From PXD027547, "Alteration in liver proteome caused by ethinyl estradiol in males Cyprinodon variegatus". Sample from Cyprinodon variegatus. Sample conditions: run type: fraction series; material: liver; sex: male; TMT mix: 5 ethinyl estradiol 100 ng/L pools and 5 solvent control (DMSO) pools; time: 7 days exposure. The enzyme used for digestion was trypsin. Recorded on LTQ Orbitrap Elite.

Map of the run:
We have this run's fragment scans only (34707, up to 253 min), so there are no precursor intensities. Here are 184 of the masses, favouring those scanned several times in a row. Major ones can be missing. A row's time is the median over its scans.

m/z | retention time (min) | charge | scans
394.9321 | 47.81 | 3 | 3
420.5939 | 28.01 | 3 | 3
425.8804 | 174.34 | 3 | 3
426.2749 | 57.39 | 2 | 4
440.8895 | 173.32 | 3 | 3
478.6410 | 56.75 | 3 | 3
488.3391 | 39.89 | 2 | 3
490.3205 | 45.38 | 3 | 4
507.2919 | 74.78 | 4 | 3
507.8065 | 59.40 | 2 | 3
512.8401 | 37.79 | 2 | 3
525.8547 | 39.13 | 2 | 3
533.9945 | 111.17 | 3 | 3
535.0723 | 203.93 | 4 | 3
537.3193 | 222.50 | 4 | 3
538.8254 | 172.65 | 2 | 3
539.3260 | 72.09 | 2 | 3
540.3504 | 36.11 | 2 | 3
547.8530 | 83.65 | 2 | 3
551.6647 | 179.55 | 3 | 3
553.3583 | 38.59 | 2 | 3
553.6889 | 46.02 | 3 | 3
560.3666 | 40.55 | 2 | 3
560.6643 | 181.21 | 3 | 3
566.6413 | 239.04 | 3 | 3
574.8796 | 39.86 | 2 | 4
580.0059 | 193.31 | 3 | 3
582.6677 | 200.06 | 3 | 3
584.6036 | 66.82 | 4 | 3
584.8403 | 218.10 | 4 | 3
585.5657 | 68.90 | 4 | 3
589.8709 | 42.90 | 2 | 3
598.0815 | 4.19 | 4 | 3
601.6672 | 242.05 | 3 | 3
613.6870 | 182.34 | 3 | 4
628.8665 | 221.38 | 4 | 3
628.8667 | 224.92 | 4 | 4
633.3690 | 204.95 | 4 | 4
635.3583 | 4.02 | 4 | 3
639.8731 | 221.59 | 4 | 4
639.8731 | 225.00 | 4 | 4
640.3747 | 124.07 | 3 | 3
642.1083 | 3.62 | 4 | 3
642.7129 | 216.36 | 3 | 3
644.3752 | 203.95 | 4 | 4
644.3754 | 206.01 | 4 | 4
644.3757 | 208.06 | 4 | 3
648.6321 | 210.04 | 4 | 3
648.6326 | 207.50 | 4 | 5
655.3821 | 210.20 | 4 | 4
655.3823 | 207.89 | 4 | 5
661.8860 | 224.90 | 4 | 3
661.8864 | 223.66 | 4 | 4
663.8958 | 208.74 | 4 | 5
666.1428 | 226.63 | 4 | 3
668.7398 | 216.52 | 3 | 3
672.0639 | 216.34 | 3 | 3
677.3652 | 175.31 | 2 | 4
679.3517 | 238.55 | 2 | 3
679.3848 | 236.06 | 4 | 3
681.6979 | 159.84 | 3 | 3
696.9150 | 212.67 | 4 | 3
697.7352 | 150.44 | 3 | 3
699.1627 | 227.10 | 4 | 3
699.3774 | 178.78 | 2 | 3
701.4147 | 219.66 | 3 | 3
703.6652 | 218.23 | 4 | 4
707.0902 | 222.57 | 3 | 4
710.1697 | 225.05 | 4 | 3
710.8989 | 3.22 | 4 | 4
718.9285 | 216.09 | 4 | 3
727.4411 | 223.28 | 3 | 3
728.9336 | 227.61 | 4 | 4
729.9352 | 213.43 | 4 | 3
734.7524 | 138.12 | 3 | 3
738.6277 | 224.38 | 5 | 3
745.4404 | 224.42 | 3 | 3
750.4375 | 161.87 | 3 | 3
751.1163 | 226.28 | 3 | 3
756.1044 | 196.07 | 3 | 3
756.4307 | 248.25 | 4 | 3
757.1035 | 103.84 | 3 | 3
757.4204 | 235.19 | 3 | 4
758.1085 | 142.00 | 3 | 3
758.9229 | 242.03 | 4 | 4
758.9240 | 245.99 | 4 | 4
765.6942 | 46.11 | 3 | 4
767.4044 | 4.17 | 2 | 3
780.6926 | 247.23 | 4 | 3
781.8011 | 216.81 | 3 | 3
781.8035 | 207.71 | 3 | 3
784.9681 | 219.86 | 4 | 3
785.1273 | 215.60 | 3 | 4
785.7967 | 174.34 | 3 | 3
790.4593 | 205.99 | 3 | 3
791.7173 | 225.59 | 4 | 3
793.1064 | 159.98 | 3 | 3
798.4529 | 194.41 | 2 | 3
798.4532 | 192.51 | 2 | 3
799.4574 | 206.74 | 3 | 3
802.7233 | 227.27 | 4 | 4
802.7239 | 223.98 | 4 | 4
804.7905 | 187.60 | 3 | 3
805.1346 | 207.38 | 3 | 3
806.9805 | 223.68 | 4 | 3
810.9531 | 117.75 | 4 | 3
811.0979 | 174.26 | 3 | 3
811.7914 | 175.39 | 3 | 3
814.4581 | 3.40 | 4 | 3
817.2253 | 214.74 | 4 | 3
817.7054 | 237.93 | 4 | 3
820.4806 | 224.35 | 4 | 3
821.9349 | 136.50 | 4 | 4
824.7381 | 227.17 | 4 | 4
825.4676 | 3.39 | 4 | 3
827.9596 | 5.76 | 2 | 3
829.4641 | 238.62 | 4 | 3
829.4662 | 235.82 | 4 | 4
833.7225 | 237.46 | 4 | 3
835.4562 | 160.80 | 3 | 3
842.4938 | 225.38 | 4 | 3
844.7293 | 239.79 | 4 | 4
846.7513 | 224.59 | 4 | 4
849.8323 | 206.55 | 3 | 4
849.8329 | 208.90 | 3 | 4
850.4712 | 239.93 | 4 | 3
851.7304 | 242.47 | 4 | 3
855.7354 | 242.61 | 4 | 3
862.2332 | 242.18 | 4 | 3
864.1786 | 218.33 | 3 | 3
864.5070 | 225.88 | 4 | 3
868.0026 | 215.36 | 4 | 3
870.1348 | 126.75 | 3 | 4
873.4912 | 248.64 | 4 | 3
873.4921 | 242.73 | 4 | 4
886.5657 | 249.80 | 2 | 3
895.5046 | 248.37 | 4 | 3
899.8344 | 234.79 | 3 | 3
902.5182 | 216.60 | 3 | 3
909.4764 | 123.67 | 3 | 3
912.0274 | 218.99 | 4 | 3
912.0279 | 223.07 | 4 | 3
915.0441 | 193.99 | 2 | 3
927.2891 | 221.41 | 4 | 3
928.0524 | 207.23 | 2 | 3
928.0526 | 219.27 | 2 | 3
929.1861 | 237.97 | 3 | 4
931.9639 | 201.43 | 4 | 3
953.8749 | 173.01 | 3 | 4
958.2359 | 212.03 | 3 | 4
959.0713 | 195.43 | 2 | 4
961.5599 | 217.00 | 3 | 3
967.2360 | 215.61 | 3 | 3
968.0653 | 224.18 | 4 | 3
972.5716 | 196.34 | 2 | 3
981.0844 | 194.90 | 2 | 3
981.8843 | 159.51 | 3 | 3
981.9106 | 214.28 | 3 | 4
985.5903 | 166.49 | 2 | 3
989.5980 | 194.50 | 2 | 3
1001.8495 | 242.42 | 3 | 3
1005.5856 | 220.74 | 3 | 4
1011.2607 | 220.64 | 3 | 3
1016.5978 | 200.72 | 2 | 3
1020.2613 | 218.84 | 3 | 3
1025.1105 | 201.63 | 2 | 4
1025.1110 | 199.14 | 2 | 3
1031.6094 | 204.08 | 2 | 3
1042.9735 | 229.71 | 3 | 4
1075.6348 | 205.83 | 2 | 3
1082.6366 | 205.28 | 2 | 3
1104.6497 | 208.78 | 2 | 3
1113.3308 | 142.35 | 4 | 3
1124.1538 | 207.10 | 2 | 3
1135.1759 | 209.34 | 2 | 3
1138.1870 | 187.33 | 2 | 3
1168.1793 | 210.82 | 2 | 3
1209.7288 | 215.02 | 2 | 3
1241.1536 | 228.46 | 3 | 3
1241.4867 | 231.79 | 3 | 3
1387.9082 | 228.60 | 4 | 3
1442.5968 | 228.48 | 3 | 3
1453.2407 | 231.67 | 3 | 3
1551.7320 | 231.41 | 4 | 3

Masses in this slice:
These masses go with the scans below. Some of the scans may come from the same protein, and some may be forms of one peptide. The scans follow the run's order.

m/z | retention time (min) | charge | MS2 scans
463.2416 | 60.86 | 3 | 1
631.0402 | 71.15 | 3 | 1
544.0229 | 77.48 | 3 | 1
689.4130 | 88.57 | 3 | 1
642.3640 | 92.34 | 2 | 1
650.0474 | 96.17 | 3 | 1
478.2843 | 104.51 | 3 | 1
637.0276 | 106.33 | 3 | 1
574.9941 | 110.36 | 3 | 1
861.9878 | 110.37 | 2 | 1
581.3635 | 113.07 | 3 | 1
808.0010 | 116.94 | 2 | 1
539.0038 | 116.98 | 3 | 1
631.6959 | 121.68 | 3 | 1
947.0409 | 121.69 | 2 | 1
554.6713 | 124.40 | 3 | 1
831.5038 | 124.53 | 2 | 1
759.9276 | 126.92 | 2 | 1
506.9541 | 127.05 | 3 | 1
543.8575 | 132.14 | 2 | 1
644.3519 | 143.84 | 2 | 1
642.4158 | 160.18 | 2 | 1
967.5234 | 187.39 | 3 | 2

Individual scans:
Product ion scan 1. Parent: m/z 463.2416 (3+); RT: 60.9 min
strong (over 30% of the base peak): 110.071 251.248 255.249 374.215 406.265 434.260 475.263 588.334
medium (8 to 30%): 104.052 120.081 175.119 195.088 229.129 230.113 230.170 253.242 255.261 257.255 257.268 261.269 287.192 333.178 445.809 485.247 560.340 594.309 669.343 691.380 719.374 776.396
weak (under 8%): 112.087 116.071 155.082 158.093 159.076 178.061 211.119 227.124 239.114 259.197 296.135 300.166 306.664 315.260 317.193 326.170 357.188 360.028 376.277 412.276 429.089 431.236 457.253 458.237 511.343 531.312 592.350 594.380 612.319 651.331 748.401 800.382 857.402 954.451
Annotation: {"immonium M": 104.052, "immonium H": 110.071, "immonium R-NH3": 112.087, "immonium F": 120.081, "int. PG": 155.082, "y1-NH3": 158.093, "int. TG": 159.076, "y1": 175.119, "int. GH": 195.088, "int. HT-CO": 211.119, "y2-NH3": 229.129, "int. TGA": 230.113, "whole tag": 230.170, "int. HT": 239.114, "a1": 259.197, "b1": 287.192, "int. GHT": 296.135, "y3-NH3": 300.166, "y6(2+)": 306.664, "y3": 317.193, "y7-H2O(2+)": 326.170, "y4-NH3": 357.188, "y4": 374.215, "a2": 406.265, "b2": 434.260, "y5-H2O": 457.253, "y5-NH3": 458.237, "y5": 475.263, "b3": 531.312, "a4": 560.340, "b4": 588.334, "y6-H2O": 594.309, "y6": 612.319, "y7-H2O": 651.331, "y7": 669.343, "a5": 691.380, "b5": 719.374, "a6": 748.401, "b6": 776.396, "y8": 800.382, "y9": 857.402, "y10": 954.451}
Candidates:
#1 [TMT6plex]-GFPGMGHTGAAR (very high)

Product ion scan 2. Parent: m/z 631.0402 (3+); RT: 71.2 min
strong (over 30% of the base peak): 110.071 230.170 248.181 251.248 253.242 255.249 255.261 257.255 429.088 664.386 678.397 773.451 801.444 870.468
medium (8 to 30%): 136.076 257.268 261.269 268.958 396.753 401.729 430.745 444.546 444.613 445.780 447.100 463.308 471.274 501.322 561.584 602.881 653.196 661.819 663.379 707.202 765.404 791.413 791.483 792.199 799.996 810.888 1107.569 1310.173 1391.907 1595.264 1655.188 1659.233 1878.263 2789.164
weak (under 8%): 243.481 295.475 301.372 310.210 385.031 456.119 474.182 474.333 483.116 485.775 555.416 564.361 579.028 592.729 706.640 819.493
Annotation: {"immonium H": 110.071, "immonium Y": 136.076, "whole tag": 230.170, "y2": 463.308, "b3": 501.322, "b4": 664.386, "y4": 678.397, "a5": 773.451, "y5": 791.483, "b5": 801.444, "b6-H2O": 870.468}
Candidates:
#1 [TMT6plex]-ASIYHSVIINTSK[TMT6plex] (very high)

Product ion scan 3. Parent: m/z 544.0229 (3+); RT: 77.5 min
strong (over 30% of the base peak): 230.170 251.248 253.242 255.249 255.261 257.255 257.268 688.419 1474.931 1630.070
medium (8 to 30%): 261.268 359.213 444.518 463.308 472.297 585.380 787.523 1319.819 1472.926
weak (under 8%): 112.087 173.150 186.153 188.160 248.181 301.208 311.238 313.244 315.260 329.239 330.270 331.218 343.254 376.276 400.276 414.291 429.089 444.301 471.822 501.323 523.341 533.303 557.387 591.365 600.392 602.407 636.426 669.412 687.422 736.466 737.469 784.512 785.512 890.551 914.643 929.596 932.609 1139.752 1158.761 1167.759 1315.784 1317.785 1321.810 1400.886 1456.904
Annotation: {"whole tag": 230.170, "a1": 331.218, "b1": 359.213, "y1": 376.276, "a2": 444.301, "y2": 463.308, "b4(2+)": 471.822, "b2": 472.297, "y5(2+)": 523.341, "a3": 557.387, "b3": 585.380, "y3": 591.365, "y7(2+)": 636.426, "y4": 688.419, "a6": 1139.752, "y6": 1158.761, "b6": 1167.759}
Candidates:
#1 [TMT6plex]-ELLK[TMT6plex]PQSK[TMT6plex] (very high)

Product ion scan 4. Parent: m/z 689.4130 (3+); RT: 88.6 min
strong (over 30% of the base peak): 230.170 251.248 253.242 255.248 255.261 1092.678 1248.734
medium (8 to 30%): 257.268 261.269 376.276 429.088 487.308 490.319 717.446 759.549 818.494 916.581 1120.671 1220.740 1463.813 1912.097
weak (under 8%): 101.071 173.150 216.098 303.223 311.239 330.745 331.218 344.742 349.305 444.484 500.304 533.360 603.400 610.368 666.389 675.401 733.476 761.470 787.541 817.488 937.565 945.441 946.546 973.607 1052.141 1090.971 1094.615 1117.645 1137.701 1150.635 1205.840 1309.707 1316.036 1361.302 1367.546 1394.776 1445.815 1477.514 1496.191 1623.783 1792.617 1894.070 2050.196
Annotation: {"immonium Q": 101.071, "whole tag": 230.170, "a1": 303.223, "b1": 331.218, "b2(2+)": 344.742, "y1": 376.276, "b5(2+)": 487.308, "y2": 490.319, "y3": 603.400, "b8-H2O(2+)": 666.389, "b8(2+)": 675.401, "y4": 717.446, "a3": 759.549, "b3": 787.541, "y5": 818.494, "b4": 916.581, "y6": 946.546, "b5": 973.607, "a6": 1092.678, "b6": 1120.671, "y8": 1150.635, "a7": 1220.740, "b7": 1248.734, "b9-H2O": 1445.815, "b9": 1463.813}
Candidates:
#1 [TMT6plex]-TK[TMT6plex]VEGFQTNINK[TMT6plex] (very high)

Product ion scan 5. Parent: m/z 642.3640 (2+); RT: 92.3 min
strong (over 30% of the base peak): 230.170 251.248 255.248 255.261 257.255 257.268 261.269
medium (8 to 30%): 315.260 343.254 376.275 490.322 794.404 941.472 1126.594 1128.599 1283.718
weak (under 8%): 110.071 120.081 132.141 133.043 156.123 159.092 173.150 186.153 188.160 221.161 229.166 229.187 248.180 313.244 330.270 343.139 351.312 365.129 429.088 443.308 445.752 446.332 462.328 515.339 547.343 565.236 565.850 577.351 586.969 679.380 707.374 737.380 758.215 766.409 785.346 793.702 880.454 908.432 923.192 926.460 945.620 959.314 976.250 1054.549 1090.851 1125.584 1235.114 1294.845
Annotation: {"immonium F": 120.081, "immonium C(cam)": 133.043, "whole tag": 230.170, "a1": 315.260, "b1": 343.254, "y1": 376.275, "a2": 462.328, "b2": 490.322, "b3": 547.343, "y3": 577.351, "a4": 679.380, "b4": 707.374, "y4": 737.380, "a5": 766.409, "b5": 794.404, "y6": 941.472, "p": 1283.718}
Candidates:
#1 [TMT6plex]-LFGC[Carbamidomethyl]SNK[TMT6plex] (very high)

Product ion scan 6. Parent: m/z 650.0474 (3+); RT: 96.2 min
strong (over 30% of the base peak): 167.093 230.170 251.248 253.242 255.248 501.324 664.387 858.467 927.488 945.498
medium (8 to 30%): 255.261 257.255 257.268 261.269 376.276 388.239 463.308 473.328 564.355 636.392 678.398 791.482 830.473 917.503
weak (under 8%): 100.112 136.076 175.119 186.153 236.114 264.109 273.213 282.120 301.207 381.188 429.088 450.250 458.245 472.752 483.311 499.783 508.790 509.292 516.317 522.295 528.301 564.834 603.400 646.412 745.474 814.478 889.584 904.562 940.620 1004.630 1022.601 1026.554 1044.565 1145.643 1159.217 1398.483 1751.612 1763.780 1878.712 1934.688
Relative to scan 2, this peptide measures about 57.02 Da heavier. Shared peaks include scan 2's b3, b4, y2, y4 and y5. Shifted by that mass: scan 2's b5 to 858.467.
Annotation: {"immonium Y": 136.076, "whole tag": 230.170, "int. H[Carbamidomethyl]S-H2O": 264.109, "a1": 273.213, "int. H[Carbamidomethyl]S": 282.120, "b1": 301.207, "y1": 376.276, "int. H[Carbamidomethyl]SV": 381.188, "b2": 388.239, "y2": 463.308, "a3": 473.328, "b3-H2O": 483.311, "b3": 501.324, "y3": 564.355, "a4": 636.392, "b4": 664.387, "y4": 678.398, "y5": 791.482, "a5": 830.473, "b5": 858.467, "y6": 904.562, "a6": 917.503, "b6-H2O": 927.488, "b6": 945.498, "b7-H2O": 1026.554, "b7": 1044.565}
Candidates:
#1 [TMT6plex]-ASIYH[Carbamidomethyl]SVIINTSK[TMT6plex] (high)

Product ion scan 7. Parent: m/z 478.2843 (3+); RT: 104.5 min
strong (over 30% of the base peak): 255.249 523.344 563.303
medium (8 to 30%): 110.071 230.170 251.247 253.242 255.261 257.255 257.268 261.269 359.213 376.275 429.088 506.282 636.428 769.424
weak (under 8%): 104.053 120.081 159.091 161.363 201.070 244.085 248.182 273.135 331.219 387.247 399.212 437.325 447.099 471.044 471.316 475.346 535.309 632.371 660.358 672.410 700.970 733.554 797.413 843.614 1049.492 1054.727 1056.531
Annotation: {"immonium H": 110.071, "immonium F": 120.081, "whole tag": 230.170, "a1": 331.219, "b1": 359.213, "y1": 376.275, "y4(2+)": 387.247, "b5(2+)": 399.212, "b2": 506.282, "y2": 523.344, "a3": 535.309, "b3": 563.303, "y3": 636.428, "b4": 660.358, "a5": 769.424, "b5": 797.413}
Candidates:
#1 [TMT6plex]-EFGPHLFK[TMT6plex] (very high)

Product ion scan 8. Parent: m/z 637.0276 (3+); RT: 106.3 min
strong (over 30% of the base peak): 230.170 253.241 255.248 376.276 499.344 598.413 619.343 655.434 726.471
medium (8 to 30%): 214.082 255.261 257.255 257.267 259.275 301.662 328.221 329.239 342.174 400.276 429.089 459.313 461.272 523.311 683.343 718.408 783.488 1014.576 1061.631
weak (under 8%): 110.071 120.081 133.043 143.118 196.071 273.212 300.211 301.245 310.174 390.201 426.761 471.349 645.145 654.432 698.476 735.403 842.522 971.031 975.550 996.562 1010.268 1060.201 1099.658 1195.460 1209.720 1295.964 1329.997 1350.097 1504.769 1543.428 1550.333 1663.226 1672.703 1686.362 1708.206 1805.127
Annotation: {"immonium C(cam)": 133.043, "whole tag": 230.170, "a1": 301.245, "y3-CH4SO(2+)": 310.174, "b1": 329.239, "y3(2+)": 342.174, "y1": 376.276, "b2": 400.276, "y2-CH4SO": 459.313, "a3": 471.349, "b3": 499.344, "y2": 523.311, "b4": 598.413, "y3-CH4SO": 619.343, "b5": 655.434, "y3": 683.343, "a6": 698.476, "y4-CH4SO": 718.408, "b6": 726.471, "b7": 783.488, "y7-CH4SO": 975.550, "b10-H2O": 996.562, "b10": 1014.576}
Candidates:
#1 [TMT6plex]-VAVVGAGSSGLVC[Carbamidomethyl]M[Oxidation]K[TMT6plex] (very high)

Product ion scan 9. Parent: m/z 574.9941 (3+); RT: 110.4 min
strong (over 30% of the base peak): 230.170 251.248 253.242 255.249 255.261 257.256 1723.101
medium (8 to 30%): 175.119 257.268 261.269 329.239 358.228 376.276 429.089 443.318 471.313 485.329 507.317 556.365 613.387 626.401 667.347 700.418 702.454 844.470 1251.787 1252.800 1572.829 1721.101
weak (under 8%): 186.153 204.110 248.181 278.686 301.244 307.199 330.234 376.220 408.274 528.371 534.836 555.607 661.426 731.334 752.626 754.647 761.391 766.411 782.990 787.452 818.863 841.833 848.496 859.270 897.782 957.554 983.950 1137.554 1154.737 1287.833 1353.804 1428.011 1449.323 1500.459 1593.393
Annotation: {"whole tag": 230.170, "a1": 301.244, "b1": 329.239, "y1": 376.276, "b3": 485.329, "y2": 507.317, "a4": 528.371, "b4": 556.365, "b5": 613.387, "y3": 667.347, "b6": 700.418, "y4": 766.411, "b7": 787.452, "b8": 844.470, "b9": 957.554}
Candidates:
#1 [TMT6plex]-VVGAGSSGLVC[Carbamidomethyl]MK[TMT6plex] (very high)

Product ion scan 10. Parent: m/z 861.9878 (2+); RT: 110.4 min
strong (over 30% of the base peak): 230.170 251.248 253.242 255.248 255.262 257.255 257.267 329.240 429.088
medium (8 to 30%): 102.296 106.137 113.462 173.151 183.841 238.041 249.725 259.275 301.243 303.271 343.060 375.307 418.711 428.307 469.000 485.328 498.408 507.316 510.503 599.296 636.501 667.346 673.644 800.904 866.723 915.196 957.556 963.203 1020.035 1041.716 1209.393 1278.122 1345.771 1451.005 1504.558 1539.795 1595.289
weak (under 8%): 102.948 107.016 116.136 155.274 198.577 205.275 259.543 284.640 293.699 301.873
The same neutral mass as scan 9, in a different charge state and at about the same time. Shared peaks include scan 9's b1, b3, b9, y2 and y3.
Annotation: {"whole tag": 230.170, "a1": 301.243, "b1": 329.240, "b2": 428.307, "b3": 485.328, "y2": 507.316, "y3": 667.346, "b9": 957.556}
Candidates:
#1 [TMT6plex]-VVGAGSSGLVC[Carbamidomethyl]MK[TMT6plex] (moderate)

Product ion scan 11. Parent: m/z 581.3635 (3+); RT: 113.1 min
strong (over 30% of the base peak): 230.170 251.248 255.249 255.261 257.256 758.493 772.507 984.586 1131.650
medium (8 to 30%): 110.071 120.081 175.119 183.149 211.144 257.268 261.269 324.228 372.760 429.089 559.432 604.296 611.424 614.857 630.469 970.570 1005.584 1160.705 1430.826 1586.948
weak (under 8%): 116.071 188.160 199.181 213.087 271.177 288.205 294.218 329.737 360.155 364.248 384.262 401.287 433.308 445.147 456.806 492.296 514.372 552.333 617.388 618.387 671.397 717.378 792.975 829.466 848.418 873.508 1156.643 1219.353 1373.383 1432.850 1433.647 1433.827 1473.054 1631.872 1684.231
Annotation: {"immonium F": 120.081, "y1": 175.119, "int. PI-CO": 183.149, "int. PI": 211.144, "int. PD": 213.087, "whole tag": 230.170, "y2-NH3": 271.177, "y2": 288.205, "b1(2+)": 294.218, "int. PIL": 324.228, "b2(2+)": 329.737, "int. PDF": 360.155, "y3-NH3": 384.262, "y3": 401.287, "y4": 514.372, "a1": 559.432, "y5": 611.424, "b7(2+)": 614.857, "a2": 630.469, "b8(2+)": 671.397, "y6": 758.493, "b3": 772.507, "y8": 970.570, "b5": 984.586, "b6": 1131.650}
Candidates:
#1 [TMT6plex]-K[TMT6plex]ANPDFPILIR (very high)

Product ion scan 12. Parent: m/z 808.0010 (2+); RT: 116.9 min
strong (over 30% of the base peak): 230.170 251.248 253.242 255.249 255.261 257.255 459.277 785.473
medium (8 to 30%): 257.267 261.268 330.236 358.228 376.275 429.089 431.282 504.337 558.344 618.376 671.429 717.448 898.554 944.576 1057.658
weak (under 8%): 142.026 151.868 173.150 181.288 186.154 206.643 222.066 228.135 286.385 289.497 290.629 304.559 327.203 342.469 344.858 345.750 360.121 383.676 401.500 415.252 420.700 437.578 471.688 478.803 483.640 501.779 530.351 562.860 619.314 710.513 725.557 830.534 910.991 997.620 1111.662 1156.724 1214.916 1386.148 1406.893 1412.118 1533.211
Annotation: {"whole tag": 230.170, "int. VLN": 327.203, "a1": 330.236, "b1": 358.228, "y1": 376.275, "a2": 431.282, "b2": 459.277, "y2": 504.337, "a3": 530.351, "b3": 558.344, "y3": 618.376, "b4": 671.429, "y4": 717.448, "b5": 785.473, "y5": 830.534, "b6": 898.554, "y6": 944.576, "b7": 997.620, "y7": 1057.658, "b8": 1111.662, "y8": 1156.724}
Candidates:
#1 [TMT6plex]-QTVLNLVNQK[TMT6plex] (very high)

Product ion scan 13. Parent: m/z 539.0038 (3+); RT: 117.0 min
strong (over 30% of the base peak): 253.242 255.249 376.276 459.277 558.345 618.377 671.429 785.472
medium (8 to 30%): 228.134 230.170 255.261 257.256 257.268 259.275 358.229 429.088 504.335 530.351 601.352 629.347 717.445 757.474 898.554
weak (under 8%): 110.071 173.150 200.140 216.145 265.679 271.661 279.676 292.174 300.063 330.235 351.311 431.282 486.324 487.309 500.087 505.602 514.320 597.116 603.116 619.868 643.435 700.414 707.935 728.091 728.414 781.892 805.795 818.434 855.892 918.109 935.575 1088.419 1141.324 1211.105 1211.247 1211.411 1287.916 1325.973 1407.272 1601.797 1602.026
Same neutral mass as scan 12, at another charge and at about the same time. Shared peaks include that scan's b3, b4, b5, b6, y1, y2, y3 and y4.
Annotation: {"int. LN-CO": 200.140, "int. LN": 228.134, "whole tag": 230.170, "a1": 330.235, "b1": 358.229, "y1": 376.276, "a2": 431.282, "b2": 459.277, "y2-H2O": 486.324, "y2-NH3": 487.309, "y2": 504.335, "a3": 530.351, "b3": 558.345, "y3-NH3": 601.352, "y3": 618.377, "a4": 643.435, "b4": 671.429, "y4-NH3": 700.414, "y4": 717.445, "a5": 757.474, "b5": 785.472, "b6": 898.554}
Candidates:
#1 [TMT6plex]-QTVLNLVNQK[TMT6plex] (very high)

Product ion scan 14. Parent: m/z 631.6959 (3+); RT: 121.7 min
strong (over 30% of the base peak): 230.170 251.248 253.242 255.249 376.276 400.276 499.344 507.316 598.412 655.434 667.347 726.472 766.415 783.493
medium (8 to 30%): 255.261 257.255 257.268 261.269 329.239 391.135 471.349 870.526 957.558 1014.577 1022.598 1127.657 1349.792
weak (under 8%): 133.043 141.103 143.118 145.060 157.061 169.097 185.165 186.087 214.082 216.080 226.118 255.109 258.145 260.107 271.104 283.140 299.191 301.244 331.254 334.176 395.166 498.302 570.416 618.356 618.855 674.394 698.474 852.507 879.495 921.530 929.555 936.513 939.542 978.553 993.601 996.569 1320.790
Relative to scan 8, the neutral mass is about 16.00 Da lighter. Recurring here: scan 8's b2, b3, b4, b5, b6, b7, b10 and y1. Moved by the same mass, divided by the ion's charge: that scan's y2 to 507.316, y3 to 667.347, y3(2+) to 334.176.
Annotation: {"immonium C(cam)": 133.043, "int. GS": 145.060, "int. GAG": 186.087, "whole tag": 230.170, "int. SGL": 258.145, "int. VC[Carbamidomethyl]": 260.107, "a1": 301.244, "b1": 329.239, "y3(2+)": 334.176, "y1": 376.276, "b2": 400.276, "a3": 471.349, "b3": 499.344, "y2": 507.316, "a4": 570.416, "b4": 598.412, "b5": 655.434, "y3": 667.347, "a6": 698.474, "b6": 726.472, "y4": 766.415, "b7": 783.493, "b8-H2O": 852.507, "b8": 870.526, "y5": 879.495, "a9": 929.555, "y6": 936.513, "b9-H2O": 939.542, "b9": 957.558, "b10-H2O": 996.569, "b10": 1014.577, "b11": 1127.657}
Candidates:
#1 [TMT6plex]-VAVVGAGSSGLVC[Carbamidomethyl]MK[TMT6plex] (very high)

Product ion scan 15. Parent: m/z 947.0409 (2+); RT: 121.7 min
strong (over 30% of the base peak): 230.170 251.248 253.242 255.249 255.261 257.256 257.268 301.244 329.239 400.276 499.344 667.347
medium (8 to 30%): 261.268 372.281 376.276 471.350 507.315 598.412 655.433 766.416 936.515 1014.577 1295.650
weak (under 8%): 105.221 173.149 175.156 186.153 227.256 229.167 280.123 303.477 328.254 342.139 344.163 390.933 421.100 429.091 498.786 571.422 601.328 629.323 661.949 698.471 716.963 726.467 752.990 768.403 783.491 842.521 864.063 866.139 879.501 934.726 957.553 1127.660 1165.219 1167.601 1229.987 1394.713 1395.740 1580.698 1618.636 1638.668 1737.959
The same neutral mass as scan 14, in a different charge state and at about the same time. Recurring here: scan 14's b10, b11, y1, y2, y3, y4, y5 and y6.
Annotation: {"whole tag": 230.170, "a1": 301.244, "b1": 329.239, "a2": 372.281, "y1": 376.276, "b2": 400.276, "a3": 471.350, "b3": 499.344, "y2": 507.315, "b4": 598.412, "b5": 655.433, "y3": 667.347, "a6": 698.471, "b6": 726.467, "y4": 766.416, "b7": 783.491, "y5": 879.501, "y6": 936.515, "b9": 957.553, "b10": 1014.577, "b11": 1127.660, "y9": 1167.601, "y11": 1295.650, "y12": 1394.713}
Candidates:
#1 [TMT6plex]-VAVVGAGSSGLVC[Carbamidomethyl]MK[TMT6plex] (very high)

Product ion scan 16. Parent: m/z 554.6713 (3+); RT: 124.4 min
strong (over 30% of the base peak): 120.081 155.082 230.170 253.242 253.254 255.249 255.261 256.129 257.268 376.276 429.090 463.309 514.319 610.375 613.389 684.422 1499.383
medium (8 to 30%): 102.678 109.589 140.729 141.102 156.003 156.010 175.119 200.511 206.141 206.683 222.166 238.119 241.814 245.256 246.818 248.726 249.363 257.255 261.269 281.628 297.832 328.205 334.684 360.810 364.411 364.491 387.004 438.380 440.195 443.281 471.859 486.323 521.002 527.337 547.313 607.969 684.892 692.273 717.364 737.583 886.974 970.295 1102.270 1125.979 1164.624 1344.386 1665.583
Annotation: {"immonium F": 120.081, "whole tag": 230.170, "int. PGT-H2O": 238.119, "int. PGT": 256.129, "y1": 376.276, "b2": 443.281, "y2": 463.309, "a3": 486.323, "b3": 514.319, "y3": 610.375, "b4": 613.389, "b5": 684.422}
Candidates:
#1 [TMT6plex]-VNAVAPGTIFSK[TMT6plex] (very high)

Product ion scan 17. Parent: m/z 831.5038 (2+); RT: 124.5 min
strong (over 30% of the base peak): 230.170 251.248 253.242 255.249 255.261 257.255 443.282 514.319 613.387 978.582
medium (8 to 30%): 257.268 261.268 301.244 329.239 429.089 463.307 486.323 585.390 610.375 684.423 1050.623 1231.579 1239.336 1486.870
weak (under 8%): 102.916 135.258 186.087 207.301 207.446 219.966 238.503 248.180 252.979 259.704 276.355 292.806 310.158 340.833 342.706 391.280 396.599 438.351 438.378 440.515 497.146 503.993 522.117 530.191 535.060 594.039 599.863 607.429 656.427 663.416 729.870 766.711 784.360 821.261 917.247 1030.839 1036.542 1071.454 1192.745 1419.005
The same neutral mass as scan 16, in a different charge state and at about the same time. Shared peaks include that scan's b2, b3, b4, b5, y2 and y3.
Annotation: {"whole tag": 230.170, "a1": 301.244, "b1": 329.239, "b2": 443.282, "y2": 463.307, "a3": 486.323, "b3": 514.319, "a4": 585.390, "y3": 610.375, "b4": 613.387, "a5": 656.427, "b5": 684.423, "y7": 978.582}
Candidates:
#1 [TMT6plex]-VNAVAPGTIFSK[TMT6plex] (very high)

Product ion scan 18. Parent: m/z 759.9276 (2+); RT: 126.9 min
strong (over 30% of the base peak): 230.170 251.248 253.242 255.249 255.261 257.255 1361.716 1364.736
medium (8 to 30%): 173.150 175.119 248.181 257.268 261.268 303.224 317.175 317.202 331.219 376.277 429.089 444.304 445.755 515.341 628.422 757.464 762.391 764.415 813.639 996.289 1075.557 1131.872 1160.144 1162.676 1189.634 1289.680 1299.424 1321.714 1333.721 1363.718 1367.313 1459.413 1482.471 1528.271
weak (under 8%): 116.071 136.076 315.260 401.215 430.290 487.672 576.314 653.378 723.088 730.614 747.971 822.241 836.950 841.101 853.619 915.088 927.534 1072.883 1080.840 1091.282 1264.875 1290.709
Annotation: {"y1": 175.119, "whole tag": 230.170, "a1": 303.224, "b1": 331.219, "y4-NH3": 401.215, "b2": 444.304, "b3": 515.341, "y6": 576.314, "b4": 628.422, "b5": 757.464, "y7": 762.391, "y10": 1075.557}
Candidates:
#1 [TMT6plex]-TLAIEWASSGVR (very high)

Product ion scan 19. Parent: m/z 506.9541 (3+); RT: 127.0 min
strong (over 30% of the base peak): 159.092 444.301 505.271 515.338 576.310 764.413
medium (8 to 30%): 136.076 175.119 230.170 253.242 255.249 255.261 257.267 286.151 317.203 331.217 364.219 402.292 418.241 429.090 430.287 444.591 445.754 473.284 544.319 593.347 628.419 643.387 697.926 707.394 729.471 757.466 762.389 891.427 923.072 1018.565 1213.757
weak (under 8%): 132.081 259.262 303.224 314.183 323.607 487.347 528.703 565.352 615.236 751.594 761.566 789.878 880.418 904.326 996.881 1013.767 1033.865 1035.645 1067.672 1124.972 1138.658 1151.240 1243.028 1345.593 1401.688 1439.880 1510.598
Same neutral mass as scan 18, in a different charge state and at about the same time. Recurring here: that scan's b1, b2, b3, b4, b5, y1, y6 and y7.
Annotation: {"immonium W": 159.092, "y1": 175.119, "whole tag": 230.170, "a1": 303.224, "y3-NH3": 314.183, "b1": 331.217, "y4": 418.241, "b2": 444.301, "a3": 487.347, "y5": 505.271, "b3": 515.338, "y6": 576.310, "b4": 628.419, "a5": 729.471, "b5": 757.466, "y7": 762.389, "y8": 891.427}
Candidates:
#1 [TMT6plex]-TLAIEWASSGVR (very high)

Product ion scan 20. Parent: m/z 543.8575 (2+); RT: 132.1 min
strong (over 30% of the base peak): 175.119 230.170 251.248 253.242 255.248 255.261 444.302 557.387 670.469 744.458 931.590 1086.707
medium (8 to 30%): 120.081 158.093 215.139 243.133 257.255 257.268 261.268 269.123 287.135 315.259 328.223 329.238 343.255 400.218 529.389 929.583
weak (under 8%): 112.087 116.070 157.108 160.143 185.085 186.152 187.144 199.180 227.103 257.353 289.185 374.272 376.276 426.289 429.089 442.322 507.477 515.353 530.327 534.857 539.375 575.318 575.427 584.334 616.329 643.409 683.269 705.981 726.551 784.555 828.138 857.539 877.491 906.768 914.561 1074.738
Annotation: {"immonium R-NH3": 112.087, "y1-H2O": 157.108, "y1-NH3": 158.093, "y1": 175.119, "whole tag": 230.170, "y2-NH3": 287.135, "a1": 315.259, "int. TLL": 328.223, "b1": 343.255, "y3-NH3": 400.218, "b2-H2O": 426.289, "b2": 444.302, "a3": 529.389, "y4": 530.327, "p-H2O(2+)": 534.857, "b3-H2O": 539.375, "b3": 557.387, "y5": 643.409, "b4": 670.469, "y6": 744.458, "p": 1086.707}
Candidates:
#1 [TMT6plex]-ITLLLER (high)

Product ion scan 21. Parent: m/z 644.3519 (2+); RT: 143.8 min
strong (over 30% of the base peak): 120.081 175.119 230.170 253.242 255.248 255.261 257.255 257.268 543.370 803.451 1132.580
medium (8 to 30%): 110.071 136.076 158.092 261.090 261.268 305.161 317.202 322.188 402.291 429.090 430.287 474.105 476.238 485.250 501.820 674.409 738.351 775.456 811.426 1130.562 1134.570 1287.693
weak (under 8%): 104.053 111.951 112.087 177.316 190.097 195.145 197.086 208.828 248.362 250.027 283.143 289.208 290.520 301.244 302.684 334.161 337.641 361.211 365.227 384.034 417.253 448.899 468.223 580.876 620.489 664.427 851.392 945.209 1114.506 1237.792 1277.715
Annotation: {"immonium M": 104.053, "immonium R-NH3": 112.087, "immonium F": 120.081, "immonium Y": 136.076, "y1-NH3": 158.092, "y1": 175.119, "whole tag": 230.170, "a1": 289.208, "y2-NH3": 305.161, "b1": 317.202, "y2": 322.188, "a2": 402.291, "b2": 430.287, "y3-NH3": 468.223, "y3": 485.250, "b3": 543.370, "b4": 674.409, "a5": 775.456, "b5": 803.451, "p": 1287.693}
Candidates:
#1 [TMT6plex]-SLIMEYFR (very high)

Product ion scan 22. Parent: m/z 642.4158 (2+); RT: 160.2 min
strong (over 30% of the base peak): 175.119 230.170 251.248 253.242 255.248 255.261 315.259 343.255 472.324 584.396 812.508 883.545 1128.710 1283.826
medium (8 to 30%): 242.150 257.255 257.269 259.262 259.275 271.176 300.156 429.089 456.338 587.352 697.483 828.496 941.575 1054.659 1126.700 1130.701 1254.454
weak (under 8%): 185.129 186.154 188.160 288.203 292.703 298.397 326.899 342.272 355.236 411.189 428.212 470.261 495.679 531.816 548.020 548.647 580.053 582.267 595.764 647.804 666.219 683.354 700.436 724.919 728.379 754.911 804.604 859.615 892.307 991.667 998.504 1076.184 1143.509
Annotation: {"y1": 175.119, "whole tag": 230.170, "y2-NH3": 271.176, "y2": 288.203, "int. LDA": 300.156, "a1": 315.259, "b1": 343.255, "int. IQL": 355.236, "int. QLDA": 428.212, "b2": 456.338, "int. IQLD": 470.261, "y4": 472.324, "b3": 584.396, "y5": 587.352, "b4": 697.483, "y6": 700.436, "b5": 812.508, "y7": 828.496, "b6": 883.545, "y8": 941.575, "p": 1283.826}
Candidates:
#1 [TMT6plex]-IIQLDALLR (very high)

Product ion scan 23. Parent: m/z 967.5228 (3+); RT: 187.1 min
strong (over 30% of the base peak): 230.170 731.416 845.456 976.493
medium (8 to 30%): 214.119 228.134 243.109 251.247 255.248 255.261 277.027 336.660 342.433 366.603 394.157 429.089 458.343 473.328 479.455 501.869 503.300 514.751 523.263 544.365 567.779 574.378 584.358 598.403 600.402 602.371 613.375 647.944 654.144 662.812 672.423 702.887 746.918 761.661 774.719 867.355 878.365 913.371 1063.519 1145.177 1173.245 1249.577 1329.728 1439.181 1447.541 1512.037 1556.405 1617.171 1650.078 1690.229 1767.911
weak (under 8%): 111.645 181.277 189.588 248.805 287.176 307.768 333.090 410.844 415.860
Annotation: {"int. AAA": 214.119, "whole tag": 230.170, "y2": 473.328, "b3": 503.300, "y3": 544.365, "a4": 574.378, "b4-H2O": 584.358, "b4": 602.371, "y4": 672.423, "b5": 731.416, "b6": 845.456, "b7": 976.493, "b8": 1063.519, "b10": 1249.577}
Candidates:
#1 [TMT6plex]-SVSVENMSADQVAAALQNLAQAK[TMT6plex]P (high)

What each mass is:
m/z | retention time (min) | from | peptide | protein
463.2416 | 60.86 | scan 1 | [TMT6plex]-GFPGMGHTGAAR | Peroxisomal trans-2-enoyl-CoA reductase (A0A3Q2D9Y5)
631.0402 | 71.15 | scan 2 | [TMT6plex]-ASIYHSVIINTSK[TMT6plex] | Flavin-containing monooxygenase (A0A3Q2FPE0)
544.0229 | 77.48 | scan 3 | [TMT6plex]-ELLK[TMT6plex]PQSK[TMT6plex] | Peroxisomal trans-2-enoyl-CoA reductase (A0A3Q2D9Y5)
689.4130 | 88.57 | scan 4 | [TMT6plex]-TK[TMT6plex]VEGFQTNINK[TMT6plex] | Proteasome activator complex subunit 2 (A0A3Q2FGZ1)
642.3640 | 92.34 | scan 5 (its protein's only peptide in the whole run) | [TMT6plex]-LFGC[Carbamidomethyl]SNK[TMT6plex] | Scinderin like a (A0A3Q2E2W6) (rests on one peptide)
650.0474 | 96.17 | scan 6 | [TMT6plex]-ASIYH[Carbamidomethyl]SVIINTSK[TMT6plex] | Flavin-containing monooxygenase (A0A3Q2FPE0)
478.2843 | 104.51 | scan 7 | [TMT6plex]-EFGPHLFK[TMT6plex] | Peroxisomal trans-2-enoyl-CoA reductase (A0A3Q2D9Y5)
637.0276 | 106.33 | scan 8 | [TMT6plex]-VAVVGAGSSGLVC[Carbamidomethyl]M[Oxidation]K[TMT6plex] | Flavin-containing monooxygenase (A0A3Q2FPE0)
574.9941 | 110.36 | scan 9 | [TMT6plex]-VVGAGSSGLVC[Carbamidomethyl]MK[TMT6plex] | Flavin-containing monooxygenase (A0A3Q2FPE0)
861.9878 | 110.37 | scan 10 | [TMT6plex]-VVGAGSSGLVC[Carbamidomethyl]MK[TMT6plex] (uncertain) | Flavin-containing monooxygenase (A0A3Q2FPE0), if the peptide is right
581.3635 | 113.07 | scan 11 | [TMT6plex]-K[TMT6plex]ANPDFPILIR | NADH dehydrogenase [ubiquinone] 1 alpha subcomplex subunit 2 (A0A3Q2DB63)
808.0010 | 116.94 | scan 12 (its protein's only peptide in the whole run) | [TMT6plex]-QTVLNLVNQK[TMT6plex] | SAC1 like phosphatidylinositide phosphatase a (A0A3Q2D9R6) (rests on one peptide)
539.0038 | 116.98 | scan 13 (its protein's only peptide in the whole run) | [TMT6plex]-QTVLNLVNQK[TMT6plex] | SAC1 like phosphatidylinositide phosphatase a (A0A3Q2D9R6) (rests on one peptide)
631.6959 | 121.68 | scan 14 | [TMT6plex]-VAVVGAGSSGLVC[Carbamidomethyl]MK[TMT6plex] | Flavin-containing monooxygenase (A0A3Q2FPE0)
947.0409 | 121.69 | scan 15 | [TMT6plex]-VAVVGAGSSGLVC[Carbamidomethyl]MK[TMT6plex] | Flavin-containing monooxygenase (A0A3Q2FPE0)
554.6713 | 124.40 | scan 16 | [TMT6plex]-VNAVAPGTIFSK[TMT6plex] | Peroxisomal trans-2-enoyl-CoA reductase (A0A3Q2D9Y5)
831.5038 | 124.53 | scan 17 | [TMT6plex]-VNAVAPGTIFSK[TMT6plex] | Peroxisomal trans-2-enoyl-CoA reductase (A0A3Q2D9Y5)
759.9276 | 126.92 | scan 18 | [TMT6plex]-TLAIEWASSGVR | Peroxisomal trans-2-enoyl-CoA reductase (A0A3Q2D9Y5)
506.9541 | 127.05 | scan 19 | [TMT6plex]-TLAIEWASSGVR | Peroxisomal trans-2-enoyl-CoA reductase (A0A3Q2D9Y5)
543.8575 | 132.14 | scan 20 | [TMT6plex]-ITLLLER | Proteasome activator complex subunit 2 (A0A3Q2FGZ1)
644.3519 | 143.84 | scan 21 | [TMT6plex]-SLIMEYFR | Flavin-containing monooxygenase (A0A3Q2FPE0)
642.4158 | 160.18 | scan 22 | [TMT6plex]-IIQLDALLR | Proteasome activator complex subunit 2 (A0A3Q2FGZ1)
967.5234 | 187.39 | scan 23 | [TMT6plex]-SVSVENMSADQVAAALQNLAQAK[TMT6plex]P | NADH dehydrogenase [ubiquinone] 1 alpha subcomplex subunit 2 (A0A3Q2DB63)

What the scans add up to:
- Scans 1, 3, 7, 16, 17, 18 and 19: 5 peptides of Peroxisomal trans-2-enoyl-CoA reductase (A0A3Q2D9Y5). These scans cover residues 105-116, 125-148, 156-163 and 235-242 of its 243 residues.
- Scans 2, 6, 8, 9, 14, 15 and 21: 4 peptides of Flavin-containing monooxygenase (A0A3Q2FPE0). These scans cover residues 5-19, 52-64 and 85-92 of its 153 residues. Scan 10 may belong here too.
- Scans 4, 20 and 22: 3 peptides of Proteasome activator complex subunit 2 (A0A3Q2FGZ1). These scans cover residues 40-48, 106-112 and 161-172 of its 245 residues.
- Scans 11 and 23: 2 peptides of NADH dehydrogenase [ubiquinone] 1 alpha subcomplex subunit 2 (A0A3Q2DB63). These scans cover residues 46-56 and 76-99 of its 99 residues.